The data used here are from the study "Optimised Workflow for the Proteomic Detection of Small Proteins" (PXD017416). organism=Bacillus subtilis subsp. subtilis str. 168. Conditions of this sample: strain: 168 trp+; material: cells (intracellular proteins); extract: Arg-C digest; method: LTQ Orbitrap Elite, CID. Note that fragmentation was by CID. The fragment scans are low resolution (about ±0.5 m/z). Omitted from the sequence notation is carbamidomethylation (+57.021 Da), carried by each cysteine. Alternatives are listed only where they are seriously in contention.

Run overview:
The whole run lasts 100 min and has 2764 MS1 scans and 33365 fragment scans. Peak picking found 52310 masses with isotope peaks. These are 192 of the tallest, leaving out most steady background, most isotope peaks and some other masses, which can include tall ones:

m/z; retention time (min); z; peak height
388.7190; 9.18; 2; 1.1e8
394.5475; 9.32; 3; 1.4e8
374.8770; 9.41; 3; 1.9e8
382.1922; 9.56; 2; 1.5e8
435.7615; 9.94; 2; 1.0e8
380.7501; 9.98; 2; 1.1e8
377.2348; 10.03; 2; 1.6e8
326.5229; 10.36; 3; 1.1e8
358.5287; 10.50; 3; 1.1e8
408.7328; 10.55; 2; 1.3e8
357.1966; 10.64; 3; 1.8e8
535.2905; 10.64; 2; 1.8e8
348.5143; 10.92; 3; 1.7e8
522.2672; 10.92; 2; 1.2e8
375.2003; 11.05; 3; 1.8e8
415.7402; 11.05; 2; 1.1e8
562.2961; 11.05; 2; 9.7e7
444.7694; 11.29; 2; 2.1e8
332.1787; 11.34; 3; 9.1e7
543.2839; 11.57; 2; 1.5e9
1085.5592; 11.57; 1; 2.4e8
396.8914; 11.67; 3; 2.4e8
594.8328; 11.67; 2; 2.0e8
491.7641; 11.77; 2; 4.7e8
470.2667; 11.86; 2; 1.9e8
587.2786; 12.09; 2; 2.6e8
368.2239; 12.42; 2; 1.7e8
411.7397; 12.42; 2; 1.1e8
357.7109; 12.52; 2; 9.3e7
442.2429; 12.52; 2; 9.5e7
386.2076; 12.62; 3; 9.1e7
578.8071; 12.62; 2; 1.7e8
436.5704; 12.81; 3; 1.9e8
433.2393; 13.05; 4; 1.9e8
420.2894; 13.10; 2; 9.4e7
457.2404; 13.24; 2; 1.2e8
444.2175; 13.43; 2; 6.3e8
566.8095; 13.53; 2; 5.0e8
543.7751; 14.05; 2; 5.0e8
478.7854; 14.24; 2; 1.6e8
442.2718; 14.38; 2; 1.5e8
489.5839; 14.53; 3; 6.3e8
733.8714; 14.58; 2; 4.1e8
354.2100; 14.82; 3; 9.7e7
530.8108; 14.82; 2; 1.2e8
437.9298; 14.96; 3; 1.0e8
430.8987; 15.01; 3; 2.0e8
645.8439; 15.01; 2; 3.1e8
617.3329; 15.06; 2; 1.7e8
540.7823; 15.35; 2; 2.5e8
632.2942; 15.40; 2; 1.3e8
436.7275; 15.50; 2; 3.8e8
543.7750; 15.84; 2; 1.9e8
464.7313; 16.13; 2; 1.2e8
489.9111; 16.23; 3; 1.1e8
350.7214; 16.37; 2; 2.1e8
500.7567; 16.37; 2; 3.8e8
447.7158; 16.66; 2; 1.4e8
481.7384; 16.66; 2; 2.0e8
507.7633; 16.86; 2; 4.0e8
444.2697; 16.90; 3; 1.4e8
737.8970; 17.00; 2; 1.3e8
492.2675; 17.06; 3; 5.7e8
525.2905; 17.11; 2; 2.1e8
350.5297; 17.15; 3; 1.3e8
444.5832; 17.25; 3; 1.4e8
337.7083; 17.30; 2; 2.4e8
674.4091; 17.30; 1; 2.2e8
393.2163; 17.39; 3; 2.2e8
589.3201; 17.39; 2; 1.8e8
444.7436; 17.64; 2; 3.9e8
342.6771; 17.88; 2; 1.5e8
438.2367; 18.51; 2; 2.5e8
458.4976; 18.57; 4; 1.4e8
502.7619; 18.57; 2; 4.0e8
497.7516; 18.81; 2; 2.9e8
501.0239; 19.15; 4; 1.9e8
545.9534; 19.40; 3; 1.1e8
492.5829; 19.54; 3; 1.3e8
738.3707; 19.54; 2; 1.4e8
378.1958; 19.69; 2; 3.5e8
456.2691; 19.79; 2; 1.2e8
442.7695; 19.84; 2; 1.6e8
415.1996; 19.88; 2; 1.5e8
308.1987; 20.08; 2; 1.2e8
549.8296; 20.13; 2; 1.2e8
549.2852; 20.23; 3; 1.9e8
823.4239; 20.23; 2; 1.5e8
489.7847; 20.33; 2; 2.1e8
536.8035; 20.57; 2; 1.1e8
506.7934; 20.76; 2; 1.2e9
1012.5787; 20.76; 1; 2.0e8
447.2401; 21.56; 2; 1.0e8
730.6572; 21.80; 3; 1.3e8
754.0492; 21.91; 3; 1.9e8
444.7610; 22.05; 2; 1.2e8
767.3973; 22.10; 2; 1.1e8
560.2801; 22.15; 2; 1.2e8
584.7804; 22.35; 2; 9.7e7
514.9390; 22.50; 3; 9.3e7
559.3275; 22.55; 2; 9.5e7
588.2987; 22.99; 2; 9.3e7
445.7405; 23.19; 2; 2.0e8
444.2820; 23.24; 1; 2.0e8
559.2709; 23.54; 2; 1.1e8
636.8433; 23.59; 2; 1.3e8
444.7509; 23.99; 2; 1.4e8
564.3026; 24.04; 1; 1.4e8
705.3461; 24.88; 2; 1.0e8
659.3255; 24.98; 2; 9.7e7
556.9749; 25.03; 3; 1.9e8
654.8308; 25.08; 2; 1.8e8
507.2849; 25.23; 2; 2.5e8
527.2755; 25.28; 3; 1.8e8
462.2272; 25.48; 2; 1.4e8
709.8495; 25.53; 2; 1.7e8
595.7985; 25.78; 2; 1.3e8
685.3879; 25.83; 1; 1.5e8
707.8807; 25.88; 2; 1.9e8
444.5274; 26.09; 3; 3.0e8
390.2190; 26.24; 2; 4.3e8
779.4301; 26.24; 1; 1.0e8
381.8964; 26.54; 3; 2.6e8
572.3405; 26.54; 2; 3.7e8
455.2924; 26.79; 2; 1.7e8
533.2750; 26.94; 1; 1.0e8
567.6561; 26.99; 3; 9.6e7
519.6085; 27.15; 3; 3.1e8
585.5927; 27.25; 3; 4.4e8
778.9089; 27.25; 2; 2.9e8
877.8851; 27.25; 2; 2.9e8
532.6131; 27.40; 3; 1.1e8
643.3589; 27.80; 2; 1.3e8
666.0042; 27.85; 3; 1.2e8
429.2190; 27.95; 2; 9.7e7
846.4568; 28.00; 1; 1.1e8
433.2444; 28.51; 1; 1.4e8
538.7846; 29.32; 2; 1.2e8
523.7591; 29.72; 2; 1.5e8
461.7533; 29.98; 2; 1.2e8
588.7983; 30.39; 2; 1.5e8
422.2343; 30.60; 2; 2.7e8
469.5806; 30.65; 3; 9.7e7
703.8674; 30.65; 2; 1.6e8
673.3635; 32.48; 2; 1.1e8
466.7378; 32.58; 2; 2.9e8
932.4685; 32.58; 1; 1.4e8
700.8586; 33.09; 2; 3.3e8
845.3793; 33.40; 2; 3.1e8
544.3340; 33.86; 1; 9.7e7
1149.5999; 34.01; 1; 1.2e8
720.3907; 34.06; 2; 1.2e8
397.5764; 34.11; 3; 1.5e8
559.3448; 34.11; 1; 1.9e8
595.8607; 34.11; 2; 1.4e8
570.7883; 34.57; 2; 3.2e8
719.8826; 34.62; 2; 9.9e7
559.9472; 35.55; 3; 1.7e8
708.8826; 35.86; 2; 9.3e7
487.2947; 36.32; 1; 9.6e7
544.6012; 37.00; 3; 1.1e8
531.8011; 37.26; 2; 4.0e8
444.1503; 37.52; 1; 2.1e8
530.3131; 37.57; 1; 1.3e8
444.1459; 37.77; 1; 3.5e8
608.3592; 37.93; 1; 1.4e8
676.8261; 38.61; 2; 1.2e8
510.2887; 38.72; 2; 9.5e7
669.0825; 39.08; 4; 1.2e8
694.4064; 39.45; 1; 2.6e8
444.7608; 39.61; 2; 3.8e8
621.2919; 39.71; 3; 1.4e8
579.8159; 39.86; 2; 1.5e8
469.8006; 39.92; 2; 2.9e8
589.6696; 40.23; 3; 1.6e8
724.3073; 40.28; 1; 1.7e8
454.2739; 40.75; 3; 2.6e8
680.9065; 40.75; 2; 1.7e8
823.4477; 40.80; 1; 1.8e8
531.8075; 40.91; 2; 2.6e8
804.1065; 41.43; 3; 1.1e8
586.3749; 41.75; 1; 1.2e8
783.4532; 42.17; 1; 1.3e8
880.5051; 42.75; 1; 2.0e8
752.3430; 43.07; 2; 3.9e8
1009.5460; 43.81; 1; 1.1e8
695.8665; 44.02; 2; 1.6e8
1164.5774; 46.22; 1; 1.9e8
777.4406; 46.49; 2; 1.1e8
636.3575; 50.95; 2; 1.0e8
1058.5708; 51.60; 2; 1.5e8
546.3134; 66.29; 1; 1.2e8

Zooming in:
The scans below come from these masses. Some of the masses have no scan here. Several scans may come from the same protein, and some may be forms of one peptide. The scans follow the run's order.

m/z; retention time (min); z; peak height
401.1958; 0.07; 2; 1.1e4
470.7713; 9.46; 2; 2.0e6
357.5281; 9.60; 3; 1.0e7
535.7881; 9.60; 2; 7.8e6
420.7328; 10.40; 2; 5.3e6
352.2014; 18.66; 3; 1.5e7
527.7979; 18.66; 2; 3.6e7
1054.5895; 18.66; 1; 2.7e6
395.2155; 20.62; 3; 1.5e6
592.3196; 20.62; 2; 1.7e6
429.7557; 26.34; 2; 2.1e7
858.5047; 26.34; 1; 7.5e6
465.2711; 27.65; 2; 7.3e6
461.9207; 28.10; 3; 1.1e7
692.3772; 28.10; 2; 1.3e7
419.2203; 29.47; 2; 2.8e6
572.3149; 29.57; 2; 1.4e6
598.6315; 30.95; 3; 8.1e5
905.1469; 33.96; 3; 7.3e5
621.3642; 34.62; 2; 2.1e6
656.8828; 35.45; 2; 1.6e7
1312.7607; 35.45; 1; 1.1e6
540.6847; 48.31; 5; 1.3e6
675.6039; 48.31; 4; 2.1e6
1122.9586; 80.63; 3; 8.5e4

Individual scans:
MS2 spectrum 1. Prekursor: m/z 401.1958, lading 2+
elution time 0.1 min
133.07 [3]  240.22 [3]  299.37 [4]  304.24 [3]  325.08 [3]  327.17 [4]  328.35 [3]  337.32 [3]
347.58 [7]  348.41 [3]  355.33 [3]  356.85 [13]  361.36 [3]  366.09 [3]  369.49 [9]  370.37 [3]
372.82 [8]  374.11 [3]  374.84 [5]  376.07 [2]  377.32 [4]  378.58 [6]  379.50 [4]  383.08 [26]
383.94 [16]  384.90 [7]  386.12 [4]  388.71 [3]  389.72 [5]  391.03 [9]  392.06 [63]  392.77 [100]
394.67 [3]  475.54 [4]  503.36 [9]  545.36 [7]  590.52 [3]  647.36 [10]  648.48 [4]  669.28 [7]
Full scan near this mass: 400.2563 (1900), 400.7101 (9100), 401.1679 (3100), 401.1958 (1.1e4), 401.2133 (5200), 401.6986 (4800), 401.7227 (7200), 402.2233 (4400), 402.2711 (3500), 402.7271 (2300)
Peaks accounted for: parent-H2O++ at 392.06, b(8)++ at 356.85, y(7) at 647.36, y(5) at 503.36, b(4) at 299.37, y(7) iso1 at 648.48
Possible identities: {"GPGSGREAA": "firm, 98%"}

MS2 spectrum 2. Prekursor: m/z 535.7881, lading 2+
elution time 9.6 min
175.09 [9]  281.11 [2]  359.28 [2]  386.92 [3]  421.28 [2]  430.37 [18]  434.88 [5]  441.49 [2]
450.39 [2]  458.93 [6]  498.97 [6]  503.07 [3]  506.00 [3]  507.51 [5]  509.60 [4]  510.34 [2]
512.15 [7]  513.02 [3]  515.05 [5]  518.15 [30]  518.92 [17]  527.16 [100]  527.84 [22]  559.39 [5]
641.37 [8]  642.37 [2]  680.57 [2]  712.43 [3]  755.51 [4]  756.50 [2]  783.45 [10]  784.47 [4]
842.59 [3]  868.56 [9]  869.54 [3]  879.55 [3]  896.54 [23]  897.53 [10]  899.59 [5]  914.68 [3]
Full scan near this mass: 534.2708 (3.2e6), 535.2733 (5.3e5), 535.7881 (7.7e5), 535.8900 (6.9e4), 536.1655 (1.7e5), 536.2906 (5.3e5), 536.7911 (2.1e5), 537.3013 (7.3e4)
Peaks accounted for: parent-H2O++ at 527.16, b(10) at 896.54, y(4) at 430.37, b(9) at 783.45, b(10) iso1 at 897.53, y(1) at 175.09, a(10) at 868.56, b(7) at 641.37, y(9)++ at 458.93, y(9)-NH3 at 899.59, y(5) at 559.39, y(10)++ at 507.51, b(9) iso1 at 784.47, b(8) at 712.43, y(7)++ at 386.92, b(10)-NH3 at 879.55, y(8)-NH3 at 842.59, b(4)-H2O at 281.11, b(7) iso1 at 642.37, y(3) at 359.28
Possible identities: {"GPGSGREAAIR": "firm, 99%"}

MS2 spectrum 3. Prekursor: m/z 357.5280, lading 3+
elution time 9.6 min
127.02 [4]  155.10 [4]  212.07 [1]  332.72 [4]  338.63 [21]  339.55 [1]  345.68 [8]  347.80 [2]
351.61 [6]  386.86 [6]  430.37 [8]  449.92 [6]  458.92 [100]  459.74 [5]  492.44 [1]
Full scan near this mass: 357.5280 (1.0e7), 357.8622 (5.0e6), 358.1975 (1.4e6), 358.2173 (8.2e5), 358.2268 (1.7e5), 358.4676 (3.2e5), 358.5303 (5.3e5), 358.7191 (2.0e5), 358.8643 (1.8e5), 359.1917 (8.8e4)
Peaks accounted for: y(9)++ at 458.92, y(10)+++ at 338.63, y(7)++ at 386.86, parent-H2O+++ at 351.61, y(9)-H2O++ at 449.92, a(2) at 127.02, b(2) at 155.10, b(3) at 212.07
Possible identities: {"GPGSGREAAIR": "good, 90%"}

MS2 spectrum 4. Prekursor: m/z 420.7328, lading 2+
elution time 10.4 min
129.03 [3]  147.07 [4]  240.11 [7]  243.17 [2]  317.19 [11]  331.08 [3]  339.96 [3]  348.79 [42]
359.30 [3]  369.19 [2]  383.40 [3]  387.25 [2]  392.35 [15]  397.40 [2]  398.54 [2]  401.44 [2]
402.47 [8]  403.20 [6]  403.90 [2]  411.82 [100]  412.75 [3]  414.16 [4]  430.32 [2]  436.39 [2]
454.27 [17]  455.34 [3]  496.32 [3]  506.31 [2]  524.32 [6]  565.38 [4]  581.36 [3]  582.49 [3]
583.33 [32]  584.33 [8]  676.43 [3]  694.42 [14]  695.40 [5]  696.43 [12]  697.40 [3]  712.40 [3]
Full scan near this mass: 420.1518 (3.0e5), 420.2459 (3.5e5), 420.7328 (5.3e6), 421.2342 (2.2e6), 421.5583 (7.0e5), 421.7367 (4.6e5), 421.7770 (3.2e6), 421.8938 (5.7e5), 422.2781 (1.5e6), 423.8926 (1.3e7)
Peaks accounted for: parent-H2O++ at 411.82, y(6)++ at 348.79, y(5) at 583.33, y(4) at 454.27, y(7)++ at 392.35, b(7) at 694.42, y(6) at 696.43, y(3) at 317.19, y(5) iso1 at 584.33, b(3)-H2O at 240.11, b(5) at 524.32, b(7) iso1 at 695.40, y(1) at 147.07, y(5)-H2O at 565.38, b(6) at 581.36, y(4) iso1 at 455.34, y(6) iso1 at 697.40, b(7)-H2O at 676.43, y(1)-H2O at 129.03, b(4) at 387.25, y(2)-NH3 at 243.17, b(5)-H2O at 506.31, b(4)-H2O at 369.19
Possible identities: {"GSIEHGLK": "firm, 99%"}

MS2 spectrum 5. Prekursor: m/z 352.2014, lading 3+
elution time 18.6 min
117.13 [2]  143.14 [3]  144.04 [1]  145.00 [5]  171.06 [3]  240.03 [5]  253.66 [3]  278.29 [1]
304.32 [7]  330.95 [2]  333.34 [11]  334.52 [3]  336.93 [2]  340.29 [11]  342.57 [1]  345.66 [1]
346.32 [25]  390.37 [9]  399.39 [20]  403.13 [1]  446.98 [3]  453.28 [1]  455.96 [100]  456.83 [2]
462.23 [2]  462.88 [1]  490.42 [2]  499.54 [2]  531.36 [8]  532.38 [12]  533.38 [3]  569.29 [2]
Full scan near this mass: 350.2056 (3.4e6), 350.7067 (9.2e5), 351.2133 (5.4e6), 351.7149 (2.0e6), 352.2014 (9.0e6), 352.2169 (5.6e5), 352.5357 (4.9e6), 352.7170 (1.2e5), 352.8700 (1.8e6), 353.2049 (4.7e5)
Peaks accounted for: y(8)++ at 455.96, parent-H2O+++ at 346.32, y(7)++ at 399.39, y(9)+++ at 333.34, y(7)-H2O++ at 390.37, y(5) at 531.36, y(8)+++ at 304.32, b(2) at 145.00, b(5)-H2O++ at 253.66, b(9)++ at 462.23, a(2) at 117.13
Possible identities: {"GSIEHGLKTL": "firm, 99%"}

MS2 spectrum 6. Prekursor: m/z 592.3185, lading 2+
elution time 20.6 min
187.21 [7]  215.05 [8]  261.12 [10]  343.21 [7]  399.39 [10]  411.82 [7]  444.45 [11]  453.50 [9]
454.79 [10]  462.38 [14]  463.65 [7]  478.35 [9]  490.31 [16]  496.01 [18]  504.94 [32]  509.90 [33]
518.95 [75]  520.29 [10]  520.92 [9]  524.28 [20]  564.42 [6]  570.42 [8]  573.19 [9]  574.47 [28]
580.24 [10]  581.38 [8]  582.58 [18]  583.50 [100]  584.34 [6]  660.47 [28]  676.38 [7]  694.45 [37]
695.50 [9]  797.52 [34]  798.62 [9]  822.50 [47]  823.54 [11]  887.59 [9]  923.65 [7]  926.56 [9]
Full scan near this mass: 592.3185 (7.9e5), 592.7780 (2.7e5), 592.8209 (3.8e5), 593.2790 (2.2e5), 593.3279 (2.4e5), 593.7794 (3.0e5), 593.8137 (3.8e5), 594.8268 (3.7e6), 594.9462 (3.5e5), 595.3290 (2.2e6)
Relative to scan 5, the neutral mass is about 129.04 Da heavier. Shared peaks include that scan's b(9)++. Moved by the same mass, divided by the ion's charge: that scan's y(5) to 660.47 (y(6) here), y(7)++ to 463.65 (y(8)++ here), y(8)++ to 520.29 (y(9)++ here).
Peaks accounted for: parent-H2O++ at 583.50, b(10)++ at 518.95, b(8) at 822.50, b(7) at 694.45, y(7) at 797.52, y(6) at 660.47, b(5) at 524.28, y(4) at 490.31, b(9)++ at 462.38, b(8) iso1 at 823.54, y(7)++ at 399.39, y(8)-H2O++ at 454.79, y(9)++ at 520.29, y(2) at 261.12, b(7) iso1 at 695.50, y(7) iso1 at 798.62, y(8) at 926.56, b(7)-H2O at 676.38, b(8)++ at 411.82, b(9) at 923.65, y(8)++ at 463.65
Possible identities: {"GSIEHGLKTLE": "firm, 99%"}

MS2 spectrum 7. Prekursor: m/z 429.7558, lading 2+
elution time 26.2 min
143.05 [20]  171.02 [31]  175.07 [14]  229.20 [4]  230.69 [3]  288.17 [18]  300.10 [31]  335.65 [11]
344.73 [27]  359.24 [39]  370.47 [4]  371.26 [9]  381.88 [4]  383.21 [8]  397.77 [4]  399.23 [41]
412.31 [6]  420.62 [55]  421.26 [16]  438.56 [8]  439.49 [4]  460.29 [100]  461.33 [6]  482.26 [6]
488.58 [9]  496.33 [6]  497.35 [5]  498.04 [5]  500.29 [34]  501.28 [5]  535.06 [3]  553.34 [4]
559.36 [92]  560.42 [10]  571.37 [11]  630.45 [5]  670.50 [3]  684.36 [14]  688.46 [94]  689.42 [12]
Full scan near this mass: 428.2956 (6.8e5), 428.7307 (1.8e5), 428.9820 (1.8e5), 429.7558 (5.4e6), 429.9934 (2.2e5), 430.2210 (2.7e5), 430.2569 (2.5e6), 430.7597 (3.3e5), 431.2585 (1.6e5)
Peaks accounted for: y(4) at 460.29, y(6) at 688.46, y(5) at 559.36, parent-H2O++ at 420.62, b(4) at 399.23, y(3) at 359.24, b(5) at 500.29, b(2) at 171.02, b(3) at 300.10, y(6)++ at 344.73, a(2) at 143.05, y(2) at 288.17, b(7) at 684.36, y(1) at 175.07, y(6) iso1 at 689.42, b(6) at 571.37, y(6)-H2O++ at 335.65, y(5) iso1 at 560.42, a(4) at 371.26, y(4) iso1 at 461.33, b(5)-H2O at 482.26, b(5) iso1 at 501.28, b(6)-H2O at 553.34, y(6)-H2O at 670.50, y(4)++ at 230.69
Possible identities: {"GLEVTAIR": "firm, 99%"}

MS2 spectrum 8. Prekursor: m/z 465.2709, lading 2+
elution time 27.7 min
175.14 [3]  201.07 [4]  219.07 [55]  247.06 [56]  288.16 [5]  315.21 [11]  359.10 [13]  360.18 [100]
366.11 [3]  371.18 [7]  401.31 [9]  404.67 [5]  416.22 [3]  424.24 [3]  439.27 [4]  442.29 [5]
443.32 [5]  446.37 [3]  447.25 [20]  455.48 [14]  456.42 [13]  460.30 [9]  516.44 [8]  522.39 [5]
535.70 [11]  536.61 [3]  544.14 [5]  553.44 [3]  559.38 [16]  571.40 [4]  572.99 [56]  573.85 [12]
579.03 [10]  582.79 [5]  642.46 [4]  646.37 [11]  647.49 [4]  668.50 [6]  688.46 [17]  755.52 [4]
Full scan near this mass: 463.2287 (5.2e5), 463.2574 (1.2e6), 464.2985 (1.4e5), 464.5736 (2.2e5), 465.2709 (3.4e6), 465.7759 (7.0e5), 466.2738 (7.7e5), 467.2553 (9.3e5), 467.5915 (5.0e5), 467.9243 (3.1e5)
Relative to scan 7, the neutral mass is about 71.03 Da heavier. Shared peaks include that scan's y(1), y(2), y(4), y(5) and y(6). Shifted by that mass: that scan's b(3) to 371.18 (b(4) here), b(5) to 571.40 (b(6) here), b(6) to 642.46 (b(7) here), b(7) to 755.52 (b(8) here).
Peaks accounted for: y(6) at 688.46, y(5) at 559.38, y(4) at 460.30, y(7)++ at 401.31, b(4) at 371.18, y(4)-NH3 at 443.32, y(2) at 288.16, b(6) at 571.40, b(8) at 755.52, b(7) at 642.46, y(1) at 175.14, b(6)-H2O at 553.44
Possible identities: {"AGLEVTAIR": "firm, 99%"}

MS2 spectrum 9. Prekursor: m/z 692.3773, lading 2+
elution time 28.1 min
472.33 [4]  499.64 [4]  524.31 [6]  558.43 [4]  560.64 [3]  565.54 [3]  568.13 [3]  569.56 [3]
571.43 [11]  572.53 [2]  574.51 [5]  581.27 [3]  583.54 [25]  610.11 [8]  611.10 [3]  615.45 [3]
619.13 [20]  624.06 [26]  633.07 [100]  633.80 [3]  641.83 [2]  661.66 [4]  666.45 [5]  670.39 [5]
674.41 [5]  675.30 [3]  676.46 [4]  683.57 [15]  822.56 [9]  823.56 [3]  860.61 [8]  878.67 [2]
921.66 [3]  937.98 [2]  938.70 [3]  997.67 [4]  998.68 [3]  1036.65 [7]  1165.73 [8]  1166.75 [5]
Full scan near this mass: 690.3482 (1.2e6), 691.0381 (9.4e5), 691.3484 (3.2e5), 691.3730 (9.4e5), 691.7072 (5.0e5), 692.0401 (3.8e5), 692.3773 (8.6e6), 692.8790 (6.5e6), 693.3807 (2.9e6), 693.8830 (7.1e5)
Against scan 6, the neutral mass is about 200.12 Da heavier. Recurring here: scan 6's b(5) and b(8). Moved by the same mass: scan 6's y(6) to 860.61 (y(8) here), y(7) to 997.67 (y(9) here).
Peaks accounted for: b(12)++ at 633.07, b(12)-H2O++ at 624.06, b(11)++ at 583.54, parent-H2O++ at 683.57, b(8) at 822.56, y(8) at 860.61, b(11) at 1165.73, b(10) at 1036.65, b(5) at 524.31, a(7) at 666.45, b(11) iso1 at 1166.75, y(9) at 997.67, b(7)-H2O at 676.46, b(6) at 581.27, b(8) iso1 at 823.56, y(9) iso1 at 998.68
Possible identities: {"GSIEHGLKTLEVT": "firm, 99%"}

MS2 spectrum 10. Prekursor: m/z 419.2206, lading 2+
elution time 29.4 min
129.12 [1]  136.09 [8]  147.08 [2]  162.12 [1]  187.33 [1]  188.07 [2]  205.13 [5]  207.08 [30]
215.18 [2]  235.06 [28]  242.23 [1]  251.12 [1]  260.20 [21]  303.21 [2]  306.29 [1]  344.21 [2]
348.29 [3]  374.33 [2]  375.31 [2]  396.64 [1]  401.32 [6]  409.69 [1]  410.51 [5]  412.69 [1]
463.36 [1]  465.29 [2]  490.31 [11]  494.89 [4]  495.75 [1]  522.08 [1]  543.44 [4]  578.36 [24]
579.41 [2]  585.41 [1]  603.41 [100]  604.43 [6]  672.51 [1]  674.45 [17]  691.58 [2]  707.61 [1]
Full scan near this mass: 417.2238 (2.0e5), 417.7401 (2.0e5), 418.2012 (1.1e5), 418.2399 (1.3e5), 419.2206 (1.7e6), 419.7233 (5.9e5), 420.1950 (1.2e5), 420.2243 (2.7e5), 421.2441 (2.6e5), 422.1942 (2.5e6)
Peaks accounted for: y(5) at 603.41, a(2) at 207.08, b(2) at 235.06, b(5) at 578.36, y(2) at 260.20, y(4) at 490.31, y(5) iso1 at 604.43, parent-H2O++ at 410.51, b(3) at 348.29, y(1) at 147.08, y(3) at 375.31, b(5) iso1 at 579.41
Possible identities: {"FSIDDLK": "firm, 99%"}

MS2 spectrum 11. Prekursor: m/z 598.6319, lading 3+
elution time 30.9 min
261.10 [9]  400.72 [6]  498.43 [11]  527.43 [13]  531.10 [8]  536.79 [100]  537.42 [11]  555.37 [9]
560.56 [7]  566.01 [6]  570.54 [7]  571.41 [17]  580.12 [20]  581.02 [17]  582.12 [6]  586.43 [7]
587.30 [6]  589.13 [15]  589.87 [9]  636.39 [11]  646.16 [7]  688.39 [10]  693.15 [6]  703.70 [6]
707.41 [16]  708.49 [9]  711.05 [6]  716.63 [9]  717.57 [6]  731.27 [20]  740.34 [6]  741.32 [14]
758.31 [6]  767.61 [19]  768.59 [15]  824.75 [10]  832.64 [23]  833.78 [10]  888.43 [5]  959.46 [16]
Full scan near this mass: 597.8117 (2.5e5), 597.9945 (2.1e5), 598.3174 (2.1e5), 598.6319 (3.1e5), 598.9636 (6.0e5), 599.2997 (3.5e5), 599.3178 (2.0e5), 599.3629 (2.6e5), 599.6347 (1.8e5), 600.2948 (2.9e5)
Peaks accounted for: y(14)+++ at 536.79, b(11)++ at 580.12, b(14)++ at 767.61, y(6) at 707.41, b(9) at 959.46, b(7) at 741.32, y(9)++ at 527.43, y(13)+++ at 498.43, y(5) at 636.39, b(15)++ at 824.75, y(2) at 261.10, b(5) at 555.37, b(14)-H2O++ at 758.31, b(8) at 888.43
Possible identities: {"ADDRPGEFAKAFVENK": "firm, 99%"}

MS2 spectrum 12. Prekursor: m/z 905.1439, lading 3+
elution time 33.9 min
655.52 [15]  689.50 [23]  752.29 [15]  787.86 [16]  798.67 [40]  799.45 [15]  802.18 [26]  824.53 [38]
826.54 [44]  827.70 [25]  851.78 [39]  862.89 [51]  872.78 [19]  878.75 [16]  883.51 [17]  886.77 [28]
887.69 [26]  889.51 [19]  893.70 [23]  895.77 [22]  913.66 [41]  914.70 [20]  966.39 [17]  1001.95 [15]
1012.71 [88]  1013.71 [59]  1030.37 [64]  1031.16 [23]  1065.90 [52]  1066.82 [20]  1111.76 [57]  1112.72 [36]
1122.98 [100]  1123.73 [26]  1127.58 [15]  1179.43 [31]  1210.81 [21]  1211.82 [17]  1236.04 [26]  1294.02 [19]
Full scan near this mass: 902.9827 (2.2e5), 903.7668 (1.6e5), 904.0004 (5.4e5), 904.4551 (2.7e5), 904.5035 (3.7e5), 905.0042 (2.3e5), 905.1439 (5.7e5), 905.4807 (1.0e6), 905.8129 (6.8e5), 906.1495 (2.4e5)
Peaks accounted for: y(21)++ at 1122.98, y(9) at 1012.71, y(19)++ at 1030.37, y(9) iso1 at 1013.71, y(10) at 1111.76, y(20)++ at 1065.90, y(24)+++ at 862.89, y(7) at 826.54, y(8) at 913.66, b(16)++ at 851.78, y(23)+++ at 824.53, y(10) iso1 at 1112.72, y(22)++ at 1179.43, b(15)++ at 802.18, y(23)++ at 1236.04, y(6) at 689.50, y(11) at 1210.81, y(8) iso1 at 914.70, y(11) iso1 at 1211.82, y(17)++ at 966.39, b(6) at 655.52, y(18)++ at 1001.95
Possible identities: {"KDLINAGANYKDAEVVVSHNIVTSR": "firm, 99%"}

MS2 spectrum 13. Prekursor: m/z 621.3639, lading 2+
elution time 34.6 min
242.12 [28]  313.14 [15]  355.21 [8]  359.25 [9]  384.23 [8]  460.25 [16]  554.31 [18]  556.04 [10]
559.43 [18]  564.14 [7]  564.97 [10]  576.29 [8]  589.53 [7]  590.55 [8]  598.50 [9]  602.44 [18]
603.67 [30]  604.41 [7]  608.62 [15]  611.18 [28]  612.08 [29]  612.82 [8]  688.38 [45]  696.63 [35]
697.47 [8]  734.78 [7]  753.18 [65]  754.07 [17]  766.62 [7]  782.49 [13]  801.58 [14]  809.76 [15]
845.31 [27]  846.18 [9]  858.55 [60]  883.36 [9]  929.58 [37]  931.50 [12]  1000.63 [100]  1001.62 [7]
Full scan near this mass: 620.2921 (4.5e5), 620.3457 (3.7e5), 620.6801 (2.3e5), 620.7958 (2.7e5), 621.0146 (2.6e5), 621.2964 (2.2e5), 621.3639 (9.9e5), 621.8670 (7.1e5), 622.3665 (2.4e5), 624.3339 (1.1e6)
Against scan 8, this peptide measures about 312.19 Da heavier. Recurring here: that scan's y(4), y(5) and y(6). Shifted by that mass: scan 8's b(6) to 883.36 (b(9) here).
Peaks accounted for: y(10) at 1000.63, y(8) at 858.55, y(6) at 688.38, y(9) at 929.58, b(2) at 242.12, y(5) at 559.43, b(6) at 554.31, y(4) at 460.25, b(3) at 313.14, y(7) at 801.58, b(8) at 782.49, y(11)++ at 564.97, y(11)-H2O++ at 556.04, y(3) at 359.25, b(9) at 883.36, b(4) at 384.23, y(10) iso1 at 1001.62
Possible identities: {"LQAAGLEVTAIR": "firm, 99%"}

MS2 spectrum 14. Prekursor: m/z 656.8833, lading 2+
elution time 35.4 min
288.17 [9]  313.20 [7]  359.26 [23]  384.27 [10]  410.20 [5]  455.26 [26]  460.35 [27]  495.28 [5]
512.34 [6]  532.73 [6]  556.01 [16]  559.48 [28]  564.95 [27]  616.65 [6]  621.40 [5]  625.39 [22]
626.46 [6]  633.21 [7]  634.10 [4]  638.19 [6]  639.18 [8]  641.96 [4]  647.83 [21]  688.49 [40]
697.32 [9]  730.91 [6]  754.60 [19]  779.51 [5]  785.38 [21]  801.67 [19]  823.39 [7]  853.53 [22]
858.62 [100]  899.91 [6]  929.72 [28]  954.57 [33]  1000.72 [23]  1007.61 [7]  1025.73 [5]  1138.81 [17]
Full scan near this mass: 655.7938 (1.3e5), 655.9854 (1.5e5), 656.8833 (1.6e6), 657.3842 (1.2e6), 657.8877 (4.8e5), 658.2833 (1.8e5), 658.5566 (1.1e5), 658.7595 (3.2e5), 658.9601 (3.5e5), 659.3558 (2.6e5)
Compared with scan 13, the neutral mass is about 71.04 Da heavier. The peaks in common include that scan's y(4), y(5), y(6), y(7), y(8), y(9), y(10) and y(11)++. Shifted by that mass: that scan's b(2) to 313.20 (b(3) here), b(3) to 384.27 (b(4) here), b(4) to 455.26 (b(5) here), b(6) to 625.39 (b(7) here), b(8) to 853.53 (b(9) here).
Peaks accounted for: y(8) at 858.62, y(6) at 688.49, b(10) at 954.57, y(9) at 929.72, y(5) at 559.48, y(11)++ at 564.95, y(4) at 460.35, b(5) at 455.26, y(3) at 359.26, y(10) at 1000.72, b(7) at 625.39, b(9) at 853.53, parent-H2O++ at 647.83, b(8) at 754.60, y(7) at 801.67, b(12) at 1138.81, y(11)-H2O++ at 556.01, b(4) at 384.27, y(2) at 288.17, b(3) at 313.20, b(11)-H2O at 1007.61, b(7) iso1 at 626.46, b(6) at 512.34, b(6)-NH3 at 495.28, b(11) at 1025.73, y(12)++ at 621.40
Possible identities: {"ALQAAGLEVTAIR": "firm, 99%"}

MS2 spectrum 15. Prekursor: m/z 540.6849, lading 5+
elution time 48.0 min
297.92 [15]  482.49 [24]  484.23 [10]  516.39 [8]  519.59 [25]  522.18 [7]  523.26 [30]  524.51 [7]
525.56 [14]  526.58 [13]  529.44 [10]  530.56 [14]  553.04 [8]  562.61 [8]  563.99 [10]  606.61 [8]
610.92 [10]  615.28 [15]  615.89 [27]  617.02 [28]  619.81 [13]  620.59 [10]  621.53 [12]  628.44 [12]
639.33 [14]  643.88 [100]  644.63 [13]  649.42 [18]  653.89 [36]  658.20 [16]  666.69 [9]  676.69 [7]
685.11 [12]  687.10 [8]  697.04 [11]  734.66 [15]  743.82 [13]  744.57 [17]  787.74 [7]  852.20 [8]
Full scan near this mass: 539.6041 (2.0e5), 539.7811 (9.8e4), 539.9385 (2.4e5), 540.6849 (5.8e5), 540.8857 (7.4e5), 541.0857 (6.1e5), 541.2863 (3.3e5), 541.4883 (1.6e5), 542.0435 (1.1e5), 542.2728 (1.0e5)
Peaks accounted for: y(5) or b(5) at 653.89, b(12)-H2O++ at 697.04, b(4) at 553.04
Possible identities: {"EIFYTLTDSGRKLAALHEQLHEK": "good, 90%"}

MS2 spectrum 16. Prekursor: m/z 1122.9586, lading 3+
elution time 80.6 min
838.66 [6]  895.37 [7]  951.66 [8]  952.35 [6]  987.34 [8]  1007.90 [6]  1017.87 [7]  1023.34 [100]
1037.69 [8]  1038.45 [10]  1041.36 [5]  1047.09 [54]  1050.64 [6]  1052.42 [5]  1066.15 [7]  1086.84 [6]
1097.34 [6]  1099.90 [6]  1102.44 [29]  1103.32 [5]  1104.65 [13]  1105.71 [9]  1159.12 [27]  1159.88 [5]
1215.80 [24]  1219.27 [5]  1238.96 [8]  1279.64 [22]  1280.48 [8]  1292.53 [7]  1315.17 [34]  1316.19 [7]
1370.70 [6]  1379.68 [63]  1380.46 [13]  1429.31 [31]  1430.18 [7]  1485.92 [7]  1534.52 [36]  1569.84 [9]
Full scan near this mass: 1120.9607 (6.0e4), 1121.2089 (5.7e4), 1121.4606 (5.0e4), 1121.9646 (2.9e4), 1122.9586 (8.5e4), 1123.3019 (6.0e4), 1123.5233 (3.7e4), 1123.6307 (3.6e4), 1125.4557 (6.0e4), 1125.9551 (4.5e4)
Peaks accounted for: y(28)+++ at 1023.34, y(25)++ at 1379.68, y(29)+++ at 1047.09, y(28)++ at 1534.52, y(24)++ at 1315.17, y(26)++ at 1429.31, y(20)++ at 1102.44, y(21)++ at 1159.12, y(22)++ at 1215.80, y(23)++ at 1279.64, y(19)++ at 1038.45, y(29)++ at 1569.84, y(27)++ at 1485.92, b(20)++ at 1066.15, b(12) at 1292.53, y(17)++ at 952.35, b(10) at 1050.64
Possible identities: {"VEAPLVEAQLIETALLNIVNYQ(deam)TLIATKAAR": "tentative, 40%", "VEAPLVEAQLIETALLN(deam)IVNYQTLIATKAAR": "speculative, 25%", "VEAPLVEAQLIETALLNIVN(deam)YQTLIATKAAR": "speculative, 25%"}

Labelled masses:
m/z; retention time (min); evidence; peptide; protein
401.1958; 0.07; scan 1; GPGSGREAA; rpsK
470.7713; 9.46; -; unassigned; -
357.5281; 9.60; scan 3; GPGSGREAAIR; rpsK
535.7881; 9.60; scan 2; GPGSGREAAIR; rpsK
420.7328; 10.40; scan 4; GSIEHGLK; rpsK
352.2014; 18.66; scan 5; GSIEHGLKTL; rpsK
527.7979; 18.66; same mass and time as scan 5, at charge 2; GSIEHGLKTL; rpsK
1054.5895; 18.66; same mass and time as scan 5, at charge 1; GSIEHGLKTL; rpsK
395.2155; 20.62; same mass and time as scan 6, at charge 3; GSIEHGLKTLE; rpsK
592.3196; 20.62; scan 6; GSIEHGLKTLE; rpsK
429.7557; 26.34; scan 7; GLEVTAIR; rpsK
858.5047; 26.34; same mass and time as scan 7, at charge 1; GLEVTAIR; rpsK
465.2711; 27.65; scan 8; AGLEVTAIR; rpsK
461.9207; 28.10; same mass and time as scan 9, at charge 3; GSIEHGLKTLEVT; rpsK
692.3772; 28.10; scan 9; GSIEHGLKTLEVT; rpsK
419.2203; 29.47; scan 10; FSIDDLK; yvnA
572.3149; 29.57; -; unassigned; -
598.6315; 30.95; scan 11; ADDRPGEFAKAFVENK; yraA
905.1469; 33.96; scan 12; KDLINAGANYKDAEVVVSHNIVTSR; yraA
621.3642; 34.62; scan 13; LQAAGLEVTAIR; rpsK
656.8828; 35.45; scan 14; ALQAAGLEVTAIR; rpsK
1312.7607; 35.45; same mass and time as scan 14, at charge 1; ALQAAGLEVTAIR; rpsK
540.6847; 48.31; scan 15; EIFYTLTDSGRKLAALHEQLHEK; yvnA
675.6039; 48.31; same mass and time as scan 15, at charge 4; EIFYTLTDSGRKLAALHEQLHEK; yvnA
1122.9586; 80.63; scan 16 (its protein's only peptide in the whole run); VEAPLVEAQLIETALLNIVNYQ(deam)TLIATKAAR (site uncertain); pncB (rests on one peptide)

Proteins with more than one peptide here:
- Scans 1, 2, 3, 4, 5, 6, 7, 8, 9, 13 and 14: 10 peptides of Small ribosomal subunit protein uS11 (rpsK, P04969). These scans cover residues 75-87 and 90-113 of its 131 residues.
- Scans 10 and 15: 2 peptides of Uncharacterized HTH-type transcriptional regulator YvnA (yvnA, O34692). These scans cover residues 104-126 and 138-144 of its 157 residues.
- Scans 11 and 12: 2 peptides of Putative cysteine protease YraA (yraA, O06006). These scans cover residues 81-96 and 128-152 of its 169 residues.